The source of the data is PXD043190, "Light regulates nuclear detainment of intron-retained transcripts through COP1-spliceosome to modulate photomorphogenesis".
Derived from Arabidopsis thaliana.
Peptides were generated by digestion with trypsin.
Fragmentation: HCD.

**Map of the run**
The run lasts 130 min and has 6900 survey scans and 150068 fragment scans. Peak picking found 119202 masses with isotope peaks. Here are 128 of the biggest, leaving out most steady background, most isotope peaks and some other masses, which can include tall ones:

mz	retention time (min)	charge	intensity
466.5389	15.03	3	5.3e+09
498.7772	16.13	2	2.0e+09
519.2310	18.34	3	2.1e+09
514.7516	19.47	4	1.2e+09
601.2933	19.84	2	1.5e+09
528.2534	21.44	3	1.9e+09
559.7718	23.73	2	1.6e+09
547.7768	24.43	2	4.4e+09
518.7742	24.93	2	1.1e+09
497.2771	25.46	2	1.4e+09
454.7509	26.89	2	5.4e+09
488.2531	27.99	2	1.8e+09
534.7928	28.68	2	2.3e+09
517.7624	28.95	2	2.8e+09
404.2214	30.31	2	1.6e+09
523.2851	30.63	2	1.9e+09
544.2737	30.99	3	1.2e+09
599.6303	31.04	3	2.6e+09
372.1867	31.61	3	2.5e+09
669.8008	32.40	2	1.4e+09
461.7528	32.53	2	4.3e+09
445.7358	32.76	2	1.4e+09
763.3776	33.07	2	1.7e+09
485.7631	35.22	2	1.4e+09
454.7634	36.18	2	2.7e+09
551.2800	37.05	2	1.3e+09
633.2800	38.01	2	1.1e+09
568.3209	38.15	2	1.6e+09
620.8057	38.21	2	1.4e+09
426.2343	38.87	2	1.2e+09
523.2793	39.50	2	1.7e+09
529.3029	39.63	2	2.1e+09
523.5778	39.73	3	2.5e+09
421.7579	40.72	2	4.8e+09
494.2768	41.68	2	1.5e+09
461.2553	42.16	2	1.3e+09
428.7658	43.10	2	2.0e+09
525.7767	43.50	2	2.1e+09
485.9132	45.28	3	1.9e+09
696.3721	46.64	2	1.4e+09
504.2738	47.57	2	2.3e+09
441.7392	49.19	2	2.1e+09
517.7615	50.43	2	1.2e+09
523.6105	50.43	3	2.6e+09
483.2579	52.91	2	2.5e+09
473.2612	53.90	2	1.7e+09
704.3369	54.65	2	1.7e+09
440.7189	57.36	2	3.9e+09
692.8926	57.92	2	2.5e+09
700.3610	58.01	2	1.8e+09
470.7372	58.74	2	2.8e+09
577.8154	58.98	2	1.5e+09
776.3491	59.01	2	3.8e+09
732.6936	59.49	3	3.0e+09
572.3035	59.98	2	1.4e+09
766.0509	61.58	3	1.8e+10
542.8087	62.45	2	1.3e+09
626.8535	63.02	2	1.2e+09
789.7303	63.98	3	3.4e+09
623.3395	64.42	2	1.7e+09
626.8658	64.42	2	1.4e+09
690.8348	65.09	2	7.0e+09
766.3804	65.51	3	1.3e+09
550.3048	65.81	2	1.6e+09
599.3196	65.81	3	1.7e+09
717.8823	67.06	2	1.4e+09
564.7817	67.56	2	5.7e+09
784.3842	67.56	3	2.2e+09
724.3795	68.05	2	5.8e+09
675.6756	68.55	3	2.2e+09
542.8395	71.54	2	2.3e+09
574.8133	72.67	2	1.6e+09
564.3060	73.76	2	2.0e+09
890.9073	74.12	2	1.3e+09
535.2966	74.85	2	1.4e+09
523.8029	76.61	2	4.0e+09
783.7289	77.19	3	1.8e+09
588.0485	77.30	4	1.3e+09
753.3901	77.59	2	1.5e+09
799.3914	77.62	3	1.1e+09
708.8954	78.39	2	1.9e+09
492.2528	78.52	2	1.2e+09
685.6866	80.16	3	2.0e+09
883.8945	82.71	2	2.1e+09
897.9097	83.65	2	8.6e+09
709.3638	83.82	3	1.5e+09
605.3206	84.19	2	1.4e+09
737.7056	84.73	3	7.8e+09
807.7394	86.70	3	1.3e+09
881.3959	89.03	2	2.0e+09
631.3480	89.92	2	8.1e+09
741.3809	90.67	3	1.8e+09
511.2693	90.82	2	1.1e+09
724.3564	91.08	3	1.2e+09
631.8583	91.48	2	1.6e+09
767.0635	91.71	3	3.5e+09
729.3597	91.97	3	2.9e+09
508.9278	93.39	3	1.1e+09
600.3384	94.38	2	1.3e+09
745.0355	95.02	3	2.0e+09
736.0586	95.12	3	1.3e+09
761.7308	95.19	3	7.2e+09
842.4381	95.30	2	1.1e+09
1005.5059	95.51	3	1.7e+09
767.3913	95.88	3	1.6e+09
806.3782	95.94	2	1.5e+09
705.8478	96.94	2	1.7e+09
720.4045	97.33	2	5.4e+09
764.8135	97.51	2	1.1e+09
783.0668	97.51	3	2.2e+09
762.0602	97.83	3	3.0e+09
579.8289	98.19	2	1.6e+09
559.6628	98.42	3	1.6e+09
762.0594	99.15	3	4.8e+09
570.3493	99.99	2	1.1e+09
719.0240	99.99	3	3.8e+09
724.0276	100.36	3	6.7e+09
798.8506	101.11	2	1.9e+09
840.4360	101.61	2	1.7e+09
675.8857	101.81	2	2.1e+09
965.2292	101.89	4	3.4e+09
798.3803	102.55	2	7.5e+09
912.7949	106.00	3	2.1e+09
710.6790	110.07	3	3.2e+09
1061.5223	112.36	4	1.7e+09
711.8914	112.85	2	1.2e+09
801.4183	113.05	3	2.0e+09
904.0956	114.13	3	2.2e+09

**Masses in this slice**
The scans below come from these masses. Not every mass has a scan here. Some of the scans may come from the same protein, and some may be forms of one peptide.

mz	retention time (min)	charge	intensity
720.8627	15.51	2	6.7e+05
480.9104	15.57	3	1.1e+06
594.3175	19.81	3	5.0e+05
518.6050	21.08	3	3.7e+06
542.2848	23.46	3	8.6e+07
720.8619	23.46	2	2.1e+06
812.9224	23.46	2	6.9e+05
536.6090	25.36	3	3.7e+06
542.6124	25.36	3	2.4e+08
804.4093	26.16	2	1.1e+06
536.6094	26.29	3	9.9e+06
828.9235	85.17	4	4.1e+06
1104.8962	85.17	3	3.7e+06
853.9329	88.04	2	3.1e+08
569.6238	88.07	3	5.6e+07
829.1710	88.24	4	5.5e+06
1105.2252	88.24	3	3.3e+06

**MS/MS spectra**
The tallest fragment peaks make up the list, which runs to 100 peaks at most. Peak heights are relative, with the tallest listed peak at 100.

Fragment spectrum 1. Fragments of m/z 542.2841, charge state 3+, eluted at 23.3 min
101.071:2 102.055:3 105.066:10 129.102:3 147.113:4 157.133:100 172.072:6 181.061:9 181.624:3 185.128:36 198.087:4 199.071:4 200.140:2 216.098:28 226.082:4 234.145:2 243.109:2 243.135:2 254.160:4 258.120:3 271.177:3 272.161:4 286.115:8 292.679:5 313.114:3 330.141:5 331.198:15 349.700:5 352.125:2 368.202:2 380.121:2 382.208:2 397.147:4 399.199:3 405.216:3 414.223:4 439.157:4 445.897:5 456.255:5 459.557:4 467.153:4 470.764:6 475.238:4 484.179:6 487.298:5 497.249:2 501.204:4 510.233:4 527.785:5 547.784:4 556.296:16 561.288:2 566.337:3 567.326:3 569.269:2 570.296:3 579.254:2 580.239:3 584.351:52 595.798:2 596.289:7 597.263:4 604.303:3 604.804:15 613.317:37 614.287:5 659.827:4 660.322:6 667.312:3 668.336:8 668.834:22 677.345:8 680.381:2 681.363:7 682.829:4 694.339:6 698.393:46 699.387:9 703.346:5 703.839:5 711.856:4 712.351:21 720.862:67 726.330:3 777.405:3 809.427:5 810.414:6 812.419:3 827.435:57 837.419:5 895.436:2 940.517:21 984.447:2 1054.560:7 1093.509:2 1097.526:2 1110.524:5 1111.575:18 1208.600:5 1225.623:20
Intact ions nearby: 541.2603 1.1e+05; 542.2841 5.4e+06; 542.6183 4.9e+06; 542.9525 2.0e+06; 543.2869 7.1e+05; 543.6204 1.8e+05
Potential peptides:
- ALSQNGNIENPRPSK (high, 99%)
Protein: Allene oxide cyclase 2, chloroplastic (AOC2, Q9LS02)
Fragment ions: 101.071 is immonium Q, 102.055 is immonium E, 129.102 is y1-H2O+, 147.113 is y1+, 157.133 is a2+, 172.072 is NG internal, 185.128 is b2+, 198.087 is SQ-H2O internal, 216.098 is SQ internal, 234.145 is y2+, 243.109 is QN internal, 243.135 is IE internal, 254.160 is PR internal, 272.161 is b3+, 286.115 is NGN internal, 292.679 is y5++, 330.141 is SQN internal, 331.198 is y3+, 349.700 is y6++, 368.202 is NPR internal, 382.208 is b4-H2O+, 399.199 is NGNI internal, 405.216 is y7-H2O++, 414.223 is y7++, 470.764 is y8++, 487.298 is y4+, 497.249 is ENPR internal, 527.785 is y9++, 547.784 is y10-NH3++, 556.296 is y10++, 566.337 is y5-H2O+, 567.326 is y5-NH3+, 584.351 is y5+, 604.804 is y11-NH3++, 613.317 is y11++, 667.312 is b7-H2O+, 668.336 is y12-H2O++, 668.834 is y12-NH3++, 677.345 is y12++, 680.381 is y6-H2O+, 681.363 is y6-NH3+, 698.393 is y6+, 711.856 is y13-H2O++, 712.351 is y13-NH3++, 720.862 is y13++, 777.405 is y14++, 809.427 is y7-H2O+, 810.414 is y7-NH3+, 827.435 is y7+, 940.517 is y8+, 1054.560 is y9+, 1111.575 is y10+, 1208.600 is y11-NH3+, 1225.623 is y11+

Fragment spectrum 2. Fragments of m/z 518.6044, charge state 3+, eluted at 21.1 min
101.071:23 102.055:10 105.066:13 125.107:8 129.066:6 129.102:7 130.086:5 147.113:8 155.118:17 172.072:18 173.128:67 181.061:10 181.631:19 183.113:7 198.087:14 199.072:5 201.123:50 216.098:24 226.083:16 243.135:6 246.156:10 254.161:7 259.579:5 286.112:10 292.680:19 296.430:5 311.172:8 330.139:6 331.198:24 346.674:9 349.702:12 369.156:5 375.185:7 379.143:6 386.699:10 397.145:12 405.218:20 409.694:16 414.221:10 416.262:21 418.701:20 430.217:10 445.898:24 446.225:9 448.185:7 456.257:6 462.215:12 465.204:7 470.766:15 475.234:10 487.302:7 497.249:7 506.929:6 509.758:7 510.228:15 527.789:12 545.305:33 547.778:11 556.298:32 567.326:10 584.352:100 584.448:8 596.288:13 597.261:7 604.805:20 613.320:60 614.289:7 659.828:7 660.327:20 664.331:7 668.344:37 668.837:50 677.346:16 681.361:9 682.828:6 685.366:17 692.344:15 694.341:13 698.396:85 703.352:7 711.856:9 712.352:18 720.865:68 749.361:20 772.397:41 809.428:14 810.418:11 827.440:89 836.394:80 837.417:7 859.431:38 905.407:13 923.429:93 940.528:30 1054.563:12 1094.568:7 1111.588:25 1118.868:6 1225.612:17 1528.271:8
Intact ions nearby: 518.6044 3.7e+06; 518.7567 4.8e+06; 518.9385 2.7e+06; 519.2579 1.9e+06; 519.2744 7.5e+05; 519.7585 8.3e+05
Compared with scan 1, this peptide measures about 71.04 Da lighter. The peaks in common include scan 1's y8++, y9+, y9++, y10+, y10++, y11++, y12++ and y13++. Shifted by that mass: that scan's b3+ to 201.123 (b2+ here).
Potential peptides:
- LSQNGNIENPRPSK (high, 99%)
Protein: Allene oxide cyclase 2, chloroplastic (AOC2, Q9LS02)
Fragment ions: 101.071 is immonium Q, 102.055 is immonium E, 129.102 is y1-H2O+, 130.086 is y1-NH3+, 147.113 is y1+, 172.072 is NG internal, 173.128 is a2+, 183.113 is b2-H2O+, 198.087 is SQ-H2O internal, 201.123 is b2+, 216.098 is SQ internal, 243.135 is IE internal, 254.161 is PR internal, 286.112 is NGN internal, 292.680 is y5++, 311.172 is b3-H2O+, 330.139 is SQN internal, 331.198 is y3+, 349.702 is y6++, 405.218 is y7-H2O++, 414.221 is y7++, 470.766 is y8++, 487.302 is y4+, 497.249 is ENPR internal, 527.789 is y9++, 547.778 is y10-NH3++, 556.298 is y10++, 567.326 is y5-NH3+, 584.352 is y5+, 596.288 is b6-H2O+, 597.261 is b6-NH3+, 604.805 is y11-NH3++, 613.320 is y11++, 614.289 is b6+, 668.344 is y12-H2O++, 668.837 is y12-NH3++, 677.346 is y12++, 681.361 is y6-NH3+, 698.396 is y6+, 711.856 is y13-H2O++, 712.352 is y13-NH3++, 720.865 is y13++, 809.428 is y7-H2O+, 810.418 is y7-NH3+, 827.440 is y7+, 940.528 is y8+, 1054.563 is y9+, 1094.568 is y10-NH3+, 1111.588 is y10+

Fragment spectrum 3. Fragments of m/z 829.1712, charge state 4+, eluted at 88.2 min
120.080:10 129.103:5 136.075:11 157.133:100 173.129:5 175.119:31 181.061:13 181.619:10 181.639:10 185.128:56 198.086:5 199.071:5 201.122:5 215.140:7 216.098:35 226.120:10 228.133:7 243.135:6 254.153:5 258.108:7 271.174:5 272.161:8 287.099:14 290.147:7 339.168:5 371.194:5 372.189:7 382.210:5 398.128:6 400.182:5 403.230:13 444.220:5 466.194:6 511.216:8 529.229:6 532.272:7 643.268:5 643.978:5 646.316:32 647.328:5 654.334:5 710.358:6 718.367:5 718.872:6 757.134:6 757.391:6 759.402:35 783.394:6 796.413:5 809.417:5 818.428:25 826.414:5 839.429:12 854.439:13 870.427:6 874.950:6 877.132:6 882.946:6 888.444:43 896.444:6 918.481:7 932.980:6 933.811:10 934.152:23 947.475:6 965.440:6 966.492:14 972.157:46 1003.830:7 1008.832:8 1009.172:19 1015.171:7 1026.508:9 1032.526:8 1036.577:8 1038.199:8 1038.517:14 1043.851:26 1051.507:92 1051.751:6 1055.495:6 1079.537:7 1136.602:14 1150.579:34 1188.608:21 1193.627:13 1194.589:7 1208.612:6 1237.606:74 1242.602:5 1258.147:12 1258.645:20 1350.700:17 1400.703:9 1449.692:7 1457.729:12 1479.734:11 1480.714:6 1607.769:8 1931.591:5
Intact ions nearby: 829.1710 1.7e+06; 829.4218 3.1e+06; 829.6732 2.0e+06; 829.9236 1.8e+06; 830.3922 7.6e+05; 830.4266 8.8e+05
Compared with scan 1, this peptide measures about 1688.83 Da heavier. Recurring here: that scan's b2+ and b3+. Shifted by that mass, divided by the ion's charge: that scan's y11++ to 1457.729 (y25++ here).
Potential peptides:
- ALSQN(deam)GNIENPRPSKVQELSVYEINELDR (low, 55%)
- ALSQNGN(deam)IENPRPSKVQELSVYEINELDR (very low, 35%)
Protein: Allene oxide cyclase 2, chloroplastic (AOC2, Q9LS02)
Fragment ions for the first candidate: 136.075 is immonium Y, 157.133 is a2+, 173.129 is LS-CO internal, 175.119 is y1+, 185.128 is b2+, 198.086 is SQ-H2O internal, 201.122 is LS internal, 215.140 is IE-CO internal, 216.098 is SQ internal, 228.133 is NI internal, 243.135 is IE internal, 254.153 is b3-H2O+, 258.108 is QE internal, 272.161 is b3+, 287.099 is N(deam)GN internal, 290.147 is y2+, 371.194 is y6-H2O++, 382.210 is b4-H2O+, 400.182 is N(deam)GNI internal, 403.230 is y3+, 532.272 is y4+, 646.316 is y5+, 759.402 is y6+, 809.417 is b22+++, 870.427 is y7-H2O+, 888.444 is y7+, 933.811 is y24+++, 934.152 is y24+++ 13C, 972.157 is y25+++, 1043.851 is y27+++, 1051.507 is y8+, 1136.602 is y19++, 1150.579 is y9+, 1193.627 is y20++, 1237.606 is y10+, 1258.147 is y21++, 1258.645 is y21++ 13C, 1350.700 is y11+, 1457.729 is y25++, 1479.734 is b14+

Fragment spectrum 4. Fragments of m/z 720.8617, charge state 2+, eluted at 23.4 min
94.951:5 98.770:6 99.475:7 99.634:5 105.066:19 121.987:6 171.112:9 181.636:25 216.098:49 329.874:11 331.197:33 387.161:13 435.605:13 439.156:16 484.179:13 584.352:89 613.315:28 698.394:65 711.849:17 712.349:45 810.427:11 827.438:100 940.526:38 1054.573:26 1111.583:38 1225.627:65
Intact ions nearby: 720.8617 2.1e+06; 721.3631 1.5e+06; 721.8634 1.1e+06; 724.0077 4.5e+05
Against scan 2, the neutral mass is about 113.08 Da lighter. Shared peaks include scan 2's y3+, y5+, y6+, y7+, y8+, y9+, y10+ and y11++.
Potential peptides:
- SQNGNIENPRPSK (high, 99%)
Protein: Allene oxide cyclase 2, chloroplastic (AOC2, Q9LS02)
Fragment ions: 216.098 is b2+, 331.197 is y3+, 387.161 is b4+, 484.179 is b5-NH3+, 584.352 is y5+, 613.315 is y11++, 698.394 is y6+, 712.349 is precursor-NH3++, 827.438 is y7+, 940.526 is y8+, 1054.573 is y9+, 1111.583 is y10+, 1225.627 is y11+

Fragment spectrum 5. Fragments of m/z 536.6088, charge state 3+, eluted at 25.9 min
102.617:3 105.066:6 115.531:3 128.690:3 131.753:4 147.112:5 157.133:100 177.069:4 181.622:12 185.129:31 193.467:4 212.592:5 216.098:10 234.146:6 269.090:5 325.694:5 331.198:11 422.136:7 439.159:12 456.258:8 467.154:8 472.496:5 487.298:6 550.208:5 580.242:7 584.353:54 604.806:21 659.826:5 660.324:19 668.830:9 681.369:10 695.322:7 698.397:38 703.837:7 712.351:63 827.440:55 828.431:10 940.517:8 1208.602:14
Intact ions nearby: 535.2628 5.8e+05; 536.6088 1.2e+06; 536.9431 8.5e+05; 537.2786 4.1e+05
Potential peptides:
- ALSQN(-nh3)GNIENPRPSK (very low, 35%)
- ALSQNGN(-nh3)IENPRPSK (very low, 35%)
Protein: Allene oxide cyclase 2, chloroplastic (AOC2, Q9LS02), if the peptide is right
Fragment ions for the first candidate: 147.112 is y1+, 157.133 is a2+, 185.129 is b2+, 216.098 is SQ internal, 234.146 is y2+, 269.090 is N(-nh3)GN internal, 331.198 is y3+, 487.298 is y4+, 584.353 is y5+, 604.806 is y11++, 659.826 is y12-H2O++, 660.324 is y12-NH3++, 668.830 is y12++, 681.369 is y6-NH3+, 698.397 is y6+, 703.837 is y13-NH3++, 712.351 is y13++, 827.440 is y7+, 940.517 is y8+, 1208.602 is y11+

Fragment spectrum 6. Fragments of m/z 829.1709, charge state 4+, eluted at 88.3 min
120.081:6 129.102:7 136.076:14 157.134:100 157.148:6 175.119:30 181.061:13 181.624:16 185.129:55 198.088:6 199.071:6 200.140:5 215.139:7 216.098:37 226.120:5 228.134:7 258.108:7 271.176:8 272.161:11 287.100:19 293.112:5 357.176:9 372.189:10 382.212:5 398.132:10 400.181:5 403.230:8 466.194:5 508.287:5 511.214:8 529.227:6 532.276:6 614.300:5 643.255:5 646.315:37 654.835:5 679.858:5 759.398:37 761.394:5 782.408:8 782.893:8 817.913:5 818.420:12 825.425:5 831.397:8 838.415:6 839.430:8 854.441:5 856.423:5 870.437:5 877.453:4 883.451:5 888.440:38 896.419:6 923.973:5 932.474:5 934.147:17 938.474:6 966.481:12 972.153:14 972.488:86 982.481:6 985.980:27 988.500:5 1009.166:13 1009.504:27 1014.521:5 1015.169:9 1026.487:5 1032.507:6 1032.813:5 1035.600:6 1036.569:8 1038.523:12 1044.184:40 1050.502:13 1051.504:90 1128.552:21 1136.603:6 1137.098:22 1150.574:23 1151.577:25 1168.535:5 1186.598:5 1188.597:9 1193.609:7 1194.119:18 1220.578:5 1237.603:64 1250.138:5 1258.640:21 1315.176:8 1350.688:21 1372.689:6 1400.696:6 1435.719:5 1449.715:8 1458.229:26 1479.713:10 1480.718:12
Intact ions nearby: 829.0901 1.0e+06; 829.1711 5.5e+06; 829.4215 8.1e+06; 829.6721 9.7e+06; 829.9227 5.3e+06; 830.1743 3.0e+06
Against scan 1, the neutral mass is about 1688.82 Da heavier. Recurring here: that scan's b2+ and b3+. Shifted by that mass, divided by the ion's charge: scan 1's y6++ to 1194.119 (y20++ here), y7++ to 1258.640 (y21++ here), y8++ to 1315.176 (y22++ here), y10++ to 1400.696 (y24++ here).
Potential peptides:
- ALSQNGNIEN(deam)PRPSKVQELSVYEINELDR (medium, 75%)
- ALSQNGNIENPRPSKVQ(deam)ELSVYEINELDR (very low, 15%)
Protein: Allene oxide cyclase 2, chloroplastic (AOC2, Q9LS02)
Fragment ions for the first candidate: 136.076 is immonium Y, 157.134 is a2+, 175.119 is y1+, 185.129 is b2+, 198.088 is SQ-H2O internal, 200.140 is NI-CO internal, 216.098 is SQ internal, 228.134 is NI internal, 258.108 is QE internal, 272.161 is b3+, 293.112 is YE internal, 357.176 is NIE internal, 382.212 is b4-H2O+, 403.230 is y3+, 532.276 is y4+, 646.315 is y5+, 759.398 is y6+, 839.430 is y21+++, 870.437 is y7-H2O+, 888.440 is y7+, 934.147 is y24+++, 972.153 is y25+++, 982.481 is b18++, 1051.504 is y8+, 1136.603 is y19++, 1150.574 is y9+, 1151.577 is y9+ 13C, 1194.119 is y20++, 1220.578 is y10-NH3+, 1237.603 is y10+, 1250.138 is y21-NH3++, 1258.640 is y21++, 1315.176 is y22++, 1350.688 is y11+, 1400.696 is y24++, 1479.713 is b14+, 1480.718 is b14+ 13C

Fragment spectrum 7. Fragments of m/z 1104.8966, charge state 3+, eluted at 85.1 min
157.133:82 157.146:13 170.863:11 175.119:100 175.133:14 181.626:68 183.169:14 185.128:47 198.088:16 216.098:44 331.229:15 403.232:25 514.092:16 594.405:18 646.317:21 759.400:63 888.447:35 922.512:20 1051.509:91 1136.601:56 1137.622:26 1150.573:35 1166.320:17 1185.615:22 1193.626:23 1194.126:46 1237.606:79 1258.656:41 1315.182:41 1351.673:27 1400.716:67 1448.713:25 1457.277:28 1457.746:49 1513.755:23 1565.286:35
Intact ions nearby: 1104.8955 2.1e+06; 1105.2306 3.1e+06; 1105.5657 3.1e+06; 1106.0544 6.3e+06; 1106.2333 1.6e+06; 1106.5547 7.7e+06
Relative to scan 1, this peptide measures about 1687.84 Da heavier. The peaks in common include that scan's b2+. Shifted by that mass, divided by the ion's charge: that scan's y5++ to 1136.601 (y19++ here), y6++ to 1193.626 (y20++ here).
Potential peptides:
- ALSQNGNIENPRPSKVQELSVYEINELDR (fairly high, 90%)
Protein: Allene oxide cyclase 2, chloroplastic (AOC2, Q9LS02)
Fragment ions: 157.133 is a2+, 175.119 is y1+, 185.128 is b2+, 198.088 is SQ-H2O internal, 216.098 is SQ internal, 403.232 is y3+, 646.317 is y5+, 759.400 is y6+, 888.447 is y7+, 1051.509 is y8+, 1136.601 is y19++, 1150.573 is y9+, 1193.626 is y20++, 1194.126 is y20++ 13C, 1237.606 is y10+, 1448.713 is y25-NH3++

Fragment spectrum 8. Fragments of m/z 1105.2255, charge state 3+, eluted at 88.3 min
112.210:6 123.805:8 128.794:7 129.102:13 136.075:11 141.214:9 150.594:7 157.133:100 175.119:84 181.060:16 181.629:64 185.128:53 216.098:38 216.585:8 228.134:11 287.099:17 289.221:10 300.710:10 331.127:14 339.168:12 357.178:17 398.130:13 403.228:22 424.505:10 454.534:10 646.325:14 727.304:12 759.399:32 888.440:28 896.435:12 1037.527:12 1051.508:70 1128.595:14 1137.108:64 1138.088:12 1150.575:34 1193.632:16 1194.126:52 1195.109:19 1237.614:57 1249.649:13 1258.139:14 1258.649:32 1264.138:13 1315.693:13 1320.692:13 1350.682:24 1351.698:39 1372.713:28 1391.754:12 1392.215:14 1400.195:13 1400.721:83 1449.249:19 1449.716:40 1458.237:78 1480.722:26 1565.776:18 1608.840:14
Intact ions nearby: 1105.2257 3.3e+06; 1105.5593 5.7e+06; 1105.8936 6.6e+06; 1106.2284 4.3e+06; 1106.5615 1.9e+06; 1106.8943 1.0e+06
Potential peptides:
- ALSQNGNIENPRPSKVQ(deam)ELSVYEINELDR (very low, 25%)
- ALSQNGN(deam)IENPRPSKVQELSVYEINELDR (very low, 25%)
- ALSQN(deam)GNIENPRPSKVQELSVYEINELDR (very low, 15%)
- ALSQNGNIEN(deam)PRPSKVQELSVYEINELDR (very low, 15%)
Protein: Allene oxide cyclase 2, chloroplastic (AOC2, Q9LS02), if the peptide is right
Fragment ions for the first candidate: 136.075 is immonium Y, 157.133 is a2+, 175.119 is y1+, 185.128 is b2+, 216.098 is SQ internal, 228.134 is NI internal, 339.168 is NIE-H2O internal, 357.178 is NIE internal, 403.228 is y3+, 646.325 is y5+, 759.399 is y6+, 888.440 is y7+, 1051.508 is y8+, 1128.595 is y19-NH3++, 1137.108 is y19++, 1150.575 is y9+, 1194.126 is y20++, 1237.614 is y10+, 1249.649 is y21-H2O++, 1258.649 is y21++, 1350.682 is y11+, 1392.215 is y24-NH3++, 1400.721 is y24++

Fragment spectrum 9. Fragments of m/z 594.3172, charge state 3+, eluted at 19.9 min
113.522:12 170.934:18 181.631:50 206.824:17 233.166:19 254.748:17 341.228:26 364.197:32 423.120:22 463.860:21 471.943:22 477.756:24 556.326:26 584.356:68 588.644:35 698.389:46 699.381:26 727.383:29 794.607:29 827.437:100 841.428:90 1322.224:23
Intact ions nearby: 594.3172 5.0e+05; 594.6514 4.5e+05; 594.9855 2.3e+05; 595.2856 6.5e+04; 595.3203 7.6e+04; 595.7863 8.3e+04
Relative to scan 1, this peptide measures about 156.10 Da heavier. Shared peaks include that scan's y5+, y6+ and y7+. Moved by the same mass: scan 1's b2+ to 341.228 (b3+ here).
Potential peptides:
- RALSQNGNIENPRPSK (fairly high, 90%)
Protein: Allene oxide cyclase 2, chloroplastic (AOC2, Q9LS02)
Fragment ions: 341.228 is b3+, 364.197 is b7++, 477.756 is b9++, 556.326 is b5+, 584.356 is y5+, 588.644 is precursor-NH3+++, 698.389 is y6+, 727.383 is b7+, 827.437 is y7+, 841.428 is b8+

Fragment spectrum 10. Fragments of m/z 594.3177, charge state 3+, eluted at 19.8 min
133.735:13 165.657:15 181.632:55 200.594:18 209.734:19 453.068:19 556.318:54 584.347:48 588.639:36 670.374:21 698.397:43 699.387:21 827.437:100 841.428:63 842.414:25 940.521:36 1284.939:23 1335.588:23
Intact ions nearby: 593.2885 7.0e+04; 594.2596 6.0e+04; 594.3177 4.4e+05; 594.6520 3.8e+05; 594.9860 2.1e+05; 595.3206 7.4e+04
The same precursor as scan 9 and at about the same time. Shared peaks include scan 9's b5+, b8+, y5+, y6+ and y7+.
Potential peptides:
- RALSQNGNIENPRPSK (fairly high, 90%)
Protein: Allene oxide cyclase 2, chloroplastic (AOC2, Q9LS02)
Fragment ions: 556.318 is b5+, 584.347 is y5+, 588.639 is precursor-NH3+++, 670.374 is b6+, 698.397 is y6+, 827.437 is y7+, 841.428 is b8+, 940.521 is y8+

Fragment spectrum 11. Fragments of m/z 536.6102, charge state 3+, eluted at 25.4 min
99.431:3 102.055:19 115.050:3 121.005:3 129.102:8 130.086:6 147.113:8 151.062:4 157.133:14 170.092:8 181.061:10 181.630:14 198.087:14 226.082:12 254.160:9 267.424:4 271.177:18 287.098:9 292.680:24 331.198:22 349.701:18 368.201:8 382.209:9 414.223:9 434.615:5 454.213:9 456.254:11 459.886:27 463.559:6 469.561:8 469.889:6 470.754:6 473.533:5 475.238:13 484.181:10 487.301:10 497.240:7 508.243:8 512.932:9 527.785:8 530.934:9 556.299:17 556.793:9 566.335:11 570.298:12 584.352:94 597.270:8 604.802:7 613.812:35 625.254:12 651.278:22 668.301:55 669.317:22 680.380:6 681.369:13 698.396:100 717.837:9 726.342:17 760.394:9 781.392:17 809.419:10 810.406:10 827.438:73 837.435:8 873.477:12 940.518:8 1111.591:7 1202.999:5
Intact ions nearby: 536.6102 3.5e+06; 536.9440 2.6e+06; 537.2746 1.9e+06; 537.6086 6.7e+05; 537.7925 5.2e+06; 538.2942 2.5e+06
Compared with scan 1, the neutral mass is about 17.02 Da lighter. Recurring here: scan 1's y6+, y6++, y7+, y7++, y8+, y9++, y10+ and y10++. Shifted by that mass, divided by the ion's charge: scan 1's y11++ to 604.802.
Potential peptides:
- ALSQN(-nh3)GNIENPRPSK (medium, 75%)
Protein: Allene oxide cyclase 2, chloroplastic (AOC2, Q9LS02), if the peptide is right
Fragment ions: 102.055 is immonium E, 129.102 is y1-H2O+, 130.086 is y1-NH3+, 147.113 is y1+, 157.133 is a2+, 198.087 is QN(-nh3)-CO internal, 226.082 is QN(-nh3) internal, 254.160 is PR internal, 292.680 is y5++, 331.198 is y3+, 349.701 is y6++, 382.209 is b4-H2O+, 414.223 is y7++, 475.238 is y13+++, 487.301 is y4+, 497.240 is b5+, 512.932 is y14+++, 527.785 is y9++, 530.934 is precursor-NH3+++, 556.299 is y10++, 566.335 is y5-H2O+, 584.352 is y5+, 604.802 is y11++, 651.278 is b7-NH3+, 668.301 is b7+, 680.380 is y6-H2O+, 681.369 is y6-NH3+, 698.396 is y6+, 781.392 is b8+, 809.419 is y7-H2O+, 810.406 is y7-NH3+, 827.438 is y7+, 940.518 is y8+, 1111.591 is y10+

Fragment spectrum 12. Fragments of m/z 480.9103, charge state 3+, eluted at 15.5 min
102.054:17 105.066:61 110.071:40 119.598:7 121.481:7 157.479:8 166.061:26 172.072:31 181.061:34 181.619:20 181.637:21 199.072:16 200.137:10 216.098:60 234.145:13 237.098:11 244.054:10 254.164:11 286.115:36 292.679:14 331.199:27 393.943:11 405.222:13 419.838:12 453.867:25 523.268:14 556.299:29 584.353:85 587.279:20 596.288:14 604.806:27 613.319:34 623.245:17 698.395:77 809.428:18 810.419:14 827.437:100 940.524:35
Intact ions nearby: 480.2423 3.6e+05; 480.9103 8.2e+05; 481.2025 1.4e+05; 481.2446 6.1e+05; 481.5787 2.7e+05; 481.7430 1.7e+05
The same neutral mass as scan 4, at another charge, but 8 min earlier. The peaks in common include scan 4's b2+, y3+, y5+, y6+, y7+, y8+ and y11++.
Potential peptides:
- SQNGNIENPRPSK (high, 99%)
Protein: Allene oxide cyclase 2, chloroplastic (AOC2, Q9LS02)
Fragment ions: 102.054 is immonium E, 172.072 is NG internal, 199.072 is b2-NH3+, 216.098 is b2+, 234.145 is y2+, 254.164 is PR internal, 286.115 is NGN internal, 292.679 is y5++, 331.199 is y3+, 405.222 is y7-H2O++, 556.299 is y10++, 584.353 is y5+, 604.806 is y11-NH3++, 613.319 is y11++, 698.395 is y6+, 809.428 is y7-H2O+, 810.419 is y7-NH3+, 827.437 is y7+, 940.524 is y8+

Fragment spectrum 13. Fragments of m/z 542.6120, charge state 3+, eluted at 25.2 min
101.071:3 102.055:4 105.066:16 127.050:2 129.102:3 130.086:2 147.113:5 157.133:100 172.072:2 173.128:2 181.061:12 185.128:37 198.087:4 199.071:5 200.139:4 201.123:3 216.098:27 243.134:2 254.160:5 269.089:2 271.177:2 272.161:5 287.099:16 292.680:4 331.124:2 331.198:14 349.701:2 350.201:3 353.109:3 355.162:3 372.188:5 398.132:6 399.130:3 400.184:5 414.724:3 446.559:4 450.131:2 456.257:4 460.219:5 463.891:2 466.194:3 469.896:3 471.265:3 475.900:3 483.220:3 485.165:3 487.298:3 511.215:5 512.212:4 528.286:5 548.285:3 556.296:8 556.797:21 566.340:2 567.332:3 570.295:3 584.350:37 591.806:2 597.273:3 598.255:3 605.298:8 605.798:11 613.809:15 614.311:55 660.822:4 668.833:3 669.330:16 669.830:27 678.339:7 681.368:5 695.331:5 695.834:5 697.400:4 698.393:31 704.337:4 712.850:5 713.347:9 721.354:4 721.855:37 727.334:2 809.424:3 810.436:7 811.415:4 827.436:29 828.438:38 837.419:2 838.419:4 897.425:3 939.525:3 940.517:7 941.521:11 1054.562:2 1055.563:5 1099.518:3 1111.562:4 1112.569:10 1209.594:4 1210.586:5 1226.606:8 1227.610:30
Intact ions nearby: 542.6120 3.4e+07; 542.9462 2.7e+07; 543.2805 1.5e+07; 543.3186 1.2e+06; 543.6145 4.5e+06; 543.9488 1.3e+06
Compared with scan 1, this peptide measures about 0.98 Da heavier. The peaks in common include that scan's y3+, y4+, y5+, y5++, y6+, y6++, y7+ and y8+. Shifted by that mass, divided by the ion's charge: scan 1's y10+ to 1112.569, y11+ to 1226.606, y11++ to 613.809, y13++ to 721.354.
Potential peptides:
- ALSQNGN(deam)IENPRPSK (medium, 70%)
- ALSQN(deam)GNIENPRPSK (very low, 25%)
Protein: Allene oxide cyclase 2, chloroplastic (AOC2, Q9LS02)
Fragment ions for the first candidate: 101.071 is immonium Q, 102.055 is immonium E, 129.102 is y1-H2O+, 130.086 is y1-NH3+, 147.113 is y1+, 157.133 is a2+, 172.072 is NG internal, 173.128 is LS-CO internal, 185.128 is b2+, 198.087 is SQ-H2O internal, 201.123 is LS internal, 216.098 is SQ internal, 243.134 is IE internal, 254.160 is PR internal, 272.161 is b3+, 287.099 is NGN(deam) internal, 292.680 is y5++, 331.198 is y3+, 349.701 is y6++, 400.184 is NGN(deam)I internal, 487.298 is y4+, 566.340 is y5-H2O+, 584.350 is y5+, 605.298 is y11-NH3++, 605.798 is y11-NH3++ 13C, 613.809 is y11++, 668.833 is y12-H2O++, 669.330 is y12-NH3++, 681.368 is y6-NH3+, 698.393 is y6+, 721.354 is y13++, 809.424 is y7-H2O+, 827.436 is y7+, 940.517 is y8+, 1112.569 is y10+, 1209.594 is y11-NH3+, 1226.606 is y11+

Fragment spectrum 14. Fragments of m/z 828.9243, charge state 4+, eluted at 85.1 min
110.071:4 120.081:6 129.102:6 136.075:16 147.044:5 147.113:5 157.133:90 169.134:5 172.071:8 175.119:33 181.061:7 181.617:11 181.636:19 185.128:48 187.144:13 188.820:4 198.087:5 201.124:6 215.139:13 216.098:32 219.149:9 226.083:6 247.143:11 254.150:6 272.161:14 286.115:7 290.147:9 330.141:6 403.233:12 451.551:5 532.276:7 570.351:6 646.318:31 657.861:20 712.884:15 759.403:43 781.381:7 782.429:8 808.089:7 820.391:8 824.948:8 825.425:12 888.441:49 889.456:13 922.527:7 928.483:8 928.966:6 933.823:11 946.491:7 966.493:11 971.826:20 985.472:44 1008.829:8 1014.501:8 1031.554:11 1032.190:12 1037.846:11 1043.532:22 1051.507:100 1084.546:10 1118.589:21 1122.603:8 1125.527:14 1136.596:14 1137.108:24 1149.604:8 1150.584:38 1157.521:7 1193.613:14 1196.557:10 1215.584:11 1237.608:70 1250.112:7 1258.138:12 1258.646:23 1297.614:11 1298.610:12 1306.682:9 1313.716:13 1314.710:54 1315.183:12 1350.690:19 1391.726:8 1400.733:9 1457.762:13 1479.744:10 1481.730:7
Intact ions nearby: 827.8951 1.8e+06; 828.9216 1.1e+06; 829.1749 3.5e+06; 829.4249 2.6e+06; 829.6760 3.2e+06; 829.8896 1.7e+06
Same neutral mass as scan 7, at another charge and at about the same time. Shared peaks include scan 7's y5+, y6+, y7+, y8+, y9+, y10+, y19++ and y20++.
Potential peptides:
- ALSQNGNIENPRPSKVQELSVYEINELDR (high, 99%)
Protein: Allene oxide cyclase 2, chloroplastic (AOC2, Q9LS02)
Fragment ions: 136.075 is immonium Y, 157.133 is a2+, 172.071 is NG internal, 175.119 is y1+, 185.128 is b2+, 198.087 is SQ-H2O internal, 201.124 is LS internal, 216.098 is SQ internal, 254.150 is b3-H2O+, 272.161 is b3+, 286.115 is NGN internal, 290.147 is y2+, 330.141 is SQN internal, 403.233 is y3+, 532.276 is y4+, 646.318 is y5+, 759.403 is y6+, 781.381 is b8-NH3+, 888.441 is y7+, 933.823 is y24+++, 971.826 is y25+++, 1014.501 is y26+++, 1043.532 is y27+++, 1051.507 is y8+, 1122.603 is b21-H2O++, 1136.596 is y19++, 1150.584 is y9+, 1193.613 is y20++, 1237.608 is y10+, 1258.138 is y21++, 1258.646 is y21++ 13C, 1314.710 is y22++, 1350.690 is y11+, 1391.726 is b13+, 1479.744 is y12+

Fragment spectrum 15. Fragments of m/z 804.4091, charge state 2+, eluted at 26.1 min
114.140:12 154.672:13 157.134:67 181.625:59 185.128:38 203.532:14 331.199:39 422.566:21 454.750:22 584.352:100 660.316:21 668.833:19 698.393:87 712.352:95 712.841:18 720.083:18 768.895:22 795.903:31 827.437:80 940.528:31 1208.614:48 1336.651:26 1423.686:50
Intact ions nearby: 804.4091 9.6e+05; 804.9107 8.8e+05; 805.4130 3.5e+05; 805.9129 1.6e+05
Potential peptides:
- ALSQN(-nh3)GNIENPRPSK (very low, 35%)
- ALSQNGN(-nh3)IENPRPSK (very low, 35%)
Protein: Allene oxide cyclase 2, chloroplastic (AOC2, Q9LS02), if the peptide is right
Fragment ions for the first candidate: 157.134 is a2+, 185.128 is b2+, 331.199 is y3+, 584.352 is y5+, 660.316 is y12-NH3++, 668.833 is y12++, 698.393 is y6+, 712.352 is y13++, 768.895 is y14++, 795.903 is precursor-NH3++, 827.437 is y7+, 940.528 is y8+, 1208.614 is y11+, 1336.651 is y12+, 1423.686 is y13+

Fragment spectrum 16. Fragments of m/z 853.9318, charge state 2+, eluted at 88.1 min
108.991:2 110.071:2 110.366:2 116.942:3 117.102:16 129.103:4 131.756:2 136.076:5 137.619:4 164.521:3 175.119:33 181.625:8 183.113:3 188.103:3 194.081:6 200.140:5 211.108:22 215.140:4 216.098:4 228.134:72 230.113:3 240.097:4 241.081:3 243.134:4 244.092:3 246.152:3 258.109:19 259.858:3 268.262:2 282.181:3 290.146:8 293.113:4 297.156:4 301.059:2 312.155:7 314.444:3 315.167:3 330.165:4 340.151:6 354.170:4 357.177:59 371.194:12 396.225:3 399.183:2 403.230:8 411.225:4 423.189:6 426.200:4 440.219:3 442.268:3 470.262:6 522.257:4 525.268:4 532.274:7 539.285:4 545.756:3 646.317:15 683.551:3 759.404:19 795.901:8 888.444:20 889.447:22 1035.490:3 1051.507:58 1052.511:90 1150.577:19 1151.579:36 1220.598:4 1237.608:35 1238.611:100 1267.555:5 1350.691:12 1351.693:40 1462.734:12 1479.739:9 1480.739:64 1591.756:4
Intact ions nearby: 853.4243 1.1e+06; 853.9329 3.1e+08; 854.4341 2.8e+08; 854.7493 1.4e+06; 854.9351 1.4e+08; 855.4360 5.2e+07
Compared with scan 7, this peptide measures about 1605.82 Da lighter. Recurring here: scan 7's y1+, y3+, y5+, y6+, y7+, y8+, y9+ and y10+.
Potential peptides:
- VQELSVYEINELDR (high, 99%)
Protein: Allene oxide cyclase 2, chloroplastic (AOC2, Q9LS02)
Fragment ions: 136.076 is immonium Y, 175.119 is y1+, 200.140 is a2+, 211.108 is b2-NH3+, 215.140 is EL-CO internal, 216.098 is NE-CO internal, 228.134 is b2+, 230.113 is QE-CO internal, 240.097 is QE-H2O internal, 243.134 is EL internal, 244.092 is NE internal, 258.109 is QE internal, 290.146 is y2+, 293.113 is YE internal, 312.155 is ELS-H2O internal, 330.165 is ELS internal, 340.151 is b3-NH3+, 357.177 is b3+, 371.194 is QEL internal, 403.230 is y3+, 442.268 is a4+, 470.262 is b4+, 532.274 is y4+, 539.285 is b5-H2O+, 646.317 is y5+, 759.404 is y6+, 888.444 is y7+, 889.447 is y7+ 13C, 1051.507 is y8+, 1150.577 is y9+, 1237.608 is y10+, 1350.691 is y11+, 1479.739 is y12+

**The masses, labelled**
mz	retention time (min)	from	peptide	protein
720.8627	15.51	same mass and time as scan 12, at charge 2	SQNGNIENPRPSK	AOC2
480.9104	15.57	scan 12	SQNGNIENPRPSK	AOC2
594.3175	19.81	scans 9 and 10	RALSQNGNIENPRPSK	AOC2
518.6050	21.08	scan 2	LSQNGNIENPRPSK	AOC2
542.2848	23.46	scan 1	ALSQNGNIENPRPSK	AOC2
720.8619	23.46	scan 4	SQNGNIENPRPSK	AOC2
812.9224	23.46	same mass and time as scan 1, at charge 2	ALSQNGNIENPRPSK	AOC2
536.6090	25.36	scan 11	ALSQN(-nh3)GNIENPRPSK (uncertain)	AOC2, if the peptide is right
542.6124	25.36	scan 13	ALSQNGN(deam)IENPRPSK (site uncertain)	AOC2
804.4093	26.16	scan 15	ALSQN(-nh3)GNIENPRPSK (only a guess)	AOC2, if the peptide is right
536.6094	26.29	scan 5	ALSQN(-nh3)GNIENPRPSK (only a guess)	AOC2, if the peptide is right
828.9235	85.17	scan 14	ALSQNGNIENPRPSKVQELSVYEINELDR	AOC2
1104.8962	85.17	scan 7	ALSQNGNIENPRPSKVQELSVYEINELDR	AOC2
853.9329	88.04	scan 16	VQELSVYEINELDR	AOC2
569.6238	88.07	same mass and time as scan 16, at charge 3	VQELSVYEINELDR	AOC2
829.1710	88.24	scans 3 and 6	ALSQNGNIEN(deam)PRPSKVQELSVYEINELDR (site uncertain)	AOC2
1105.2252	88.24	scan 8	ALSQNGNIENPRPSKVQ(deam)ELSVYEINELDR (only a guess)	AOC2, if the peptide is right

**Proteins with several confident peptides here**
- Scans 1, 2, 3, 4, 6, 7, 9, 10, 12, 13, 14 and 16: 6 peptides of Allene oxide cyclase 2, chloroplastic (AOC2, Q9LS02). These scans cover residues 65-94 of its 253 residues. Scans 5, 8, 11 and 15 may belong here too.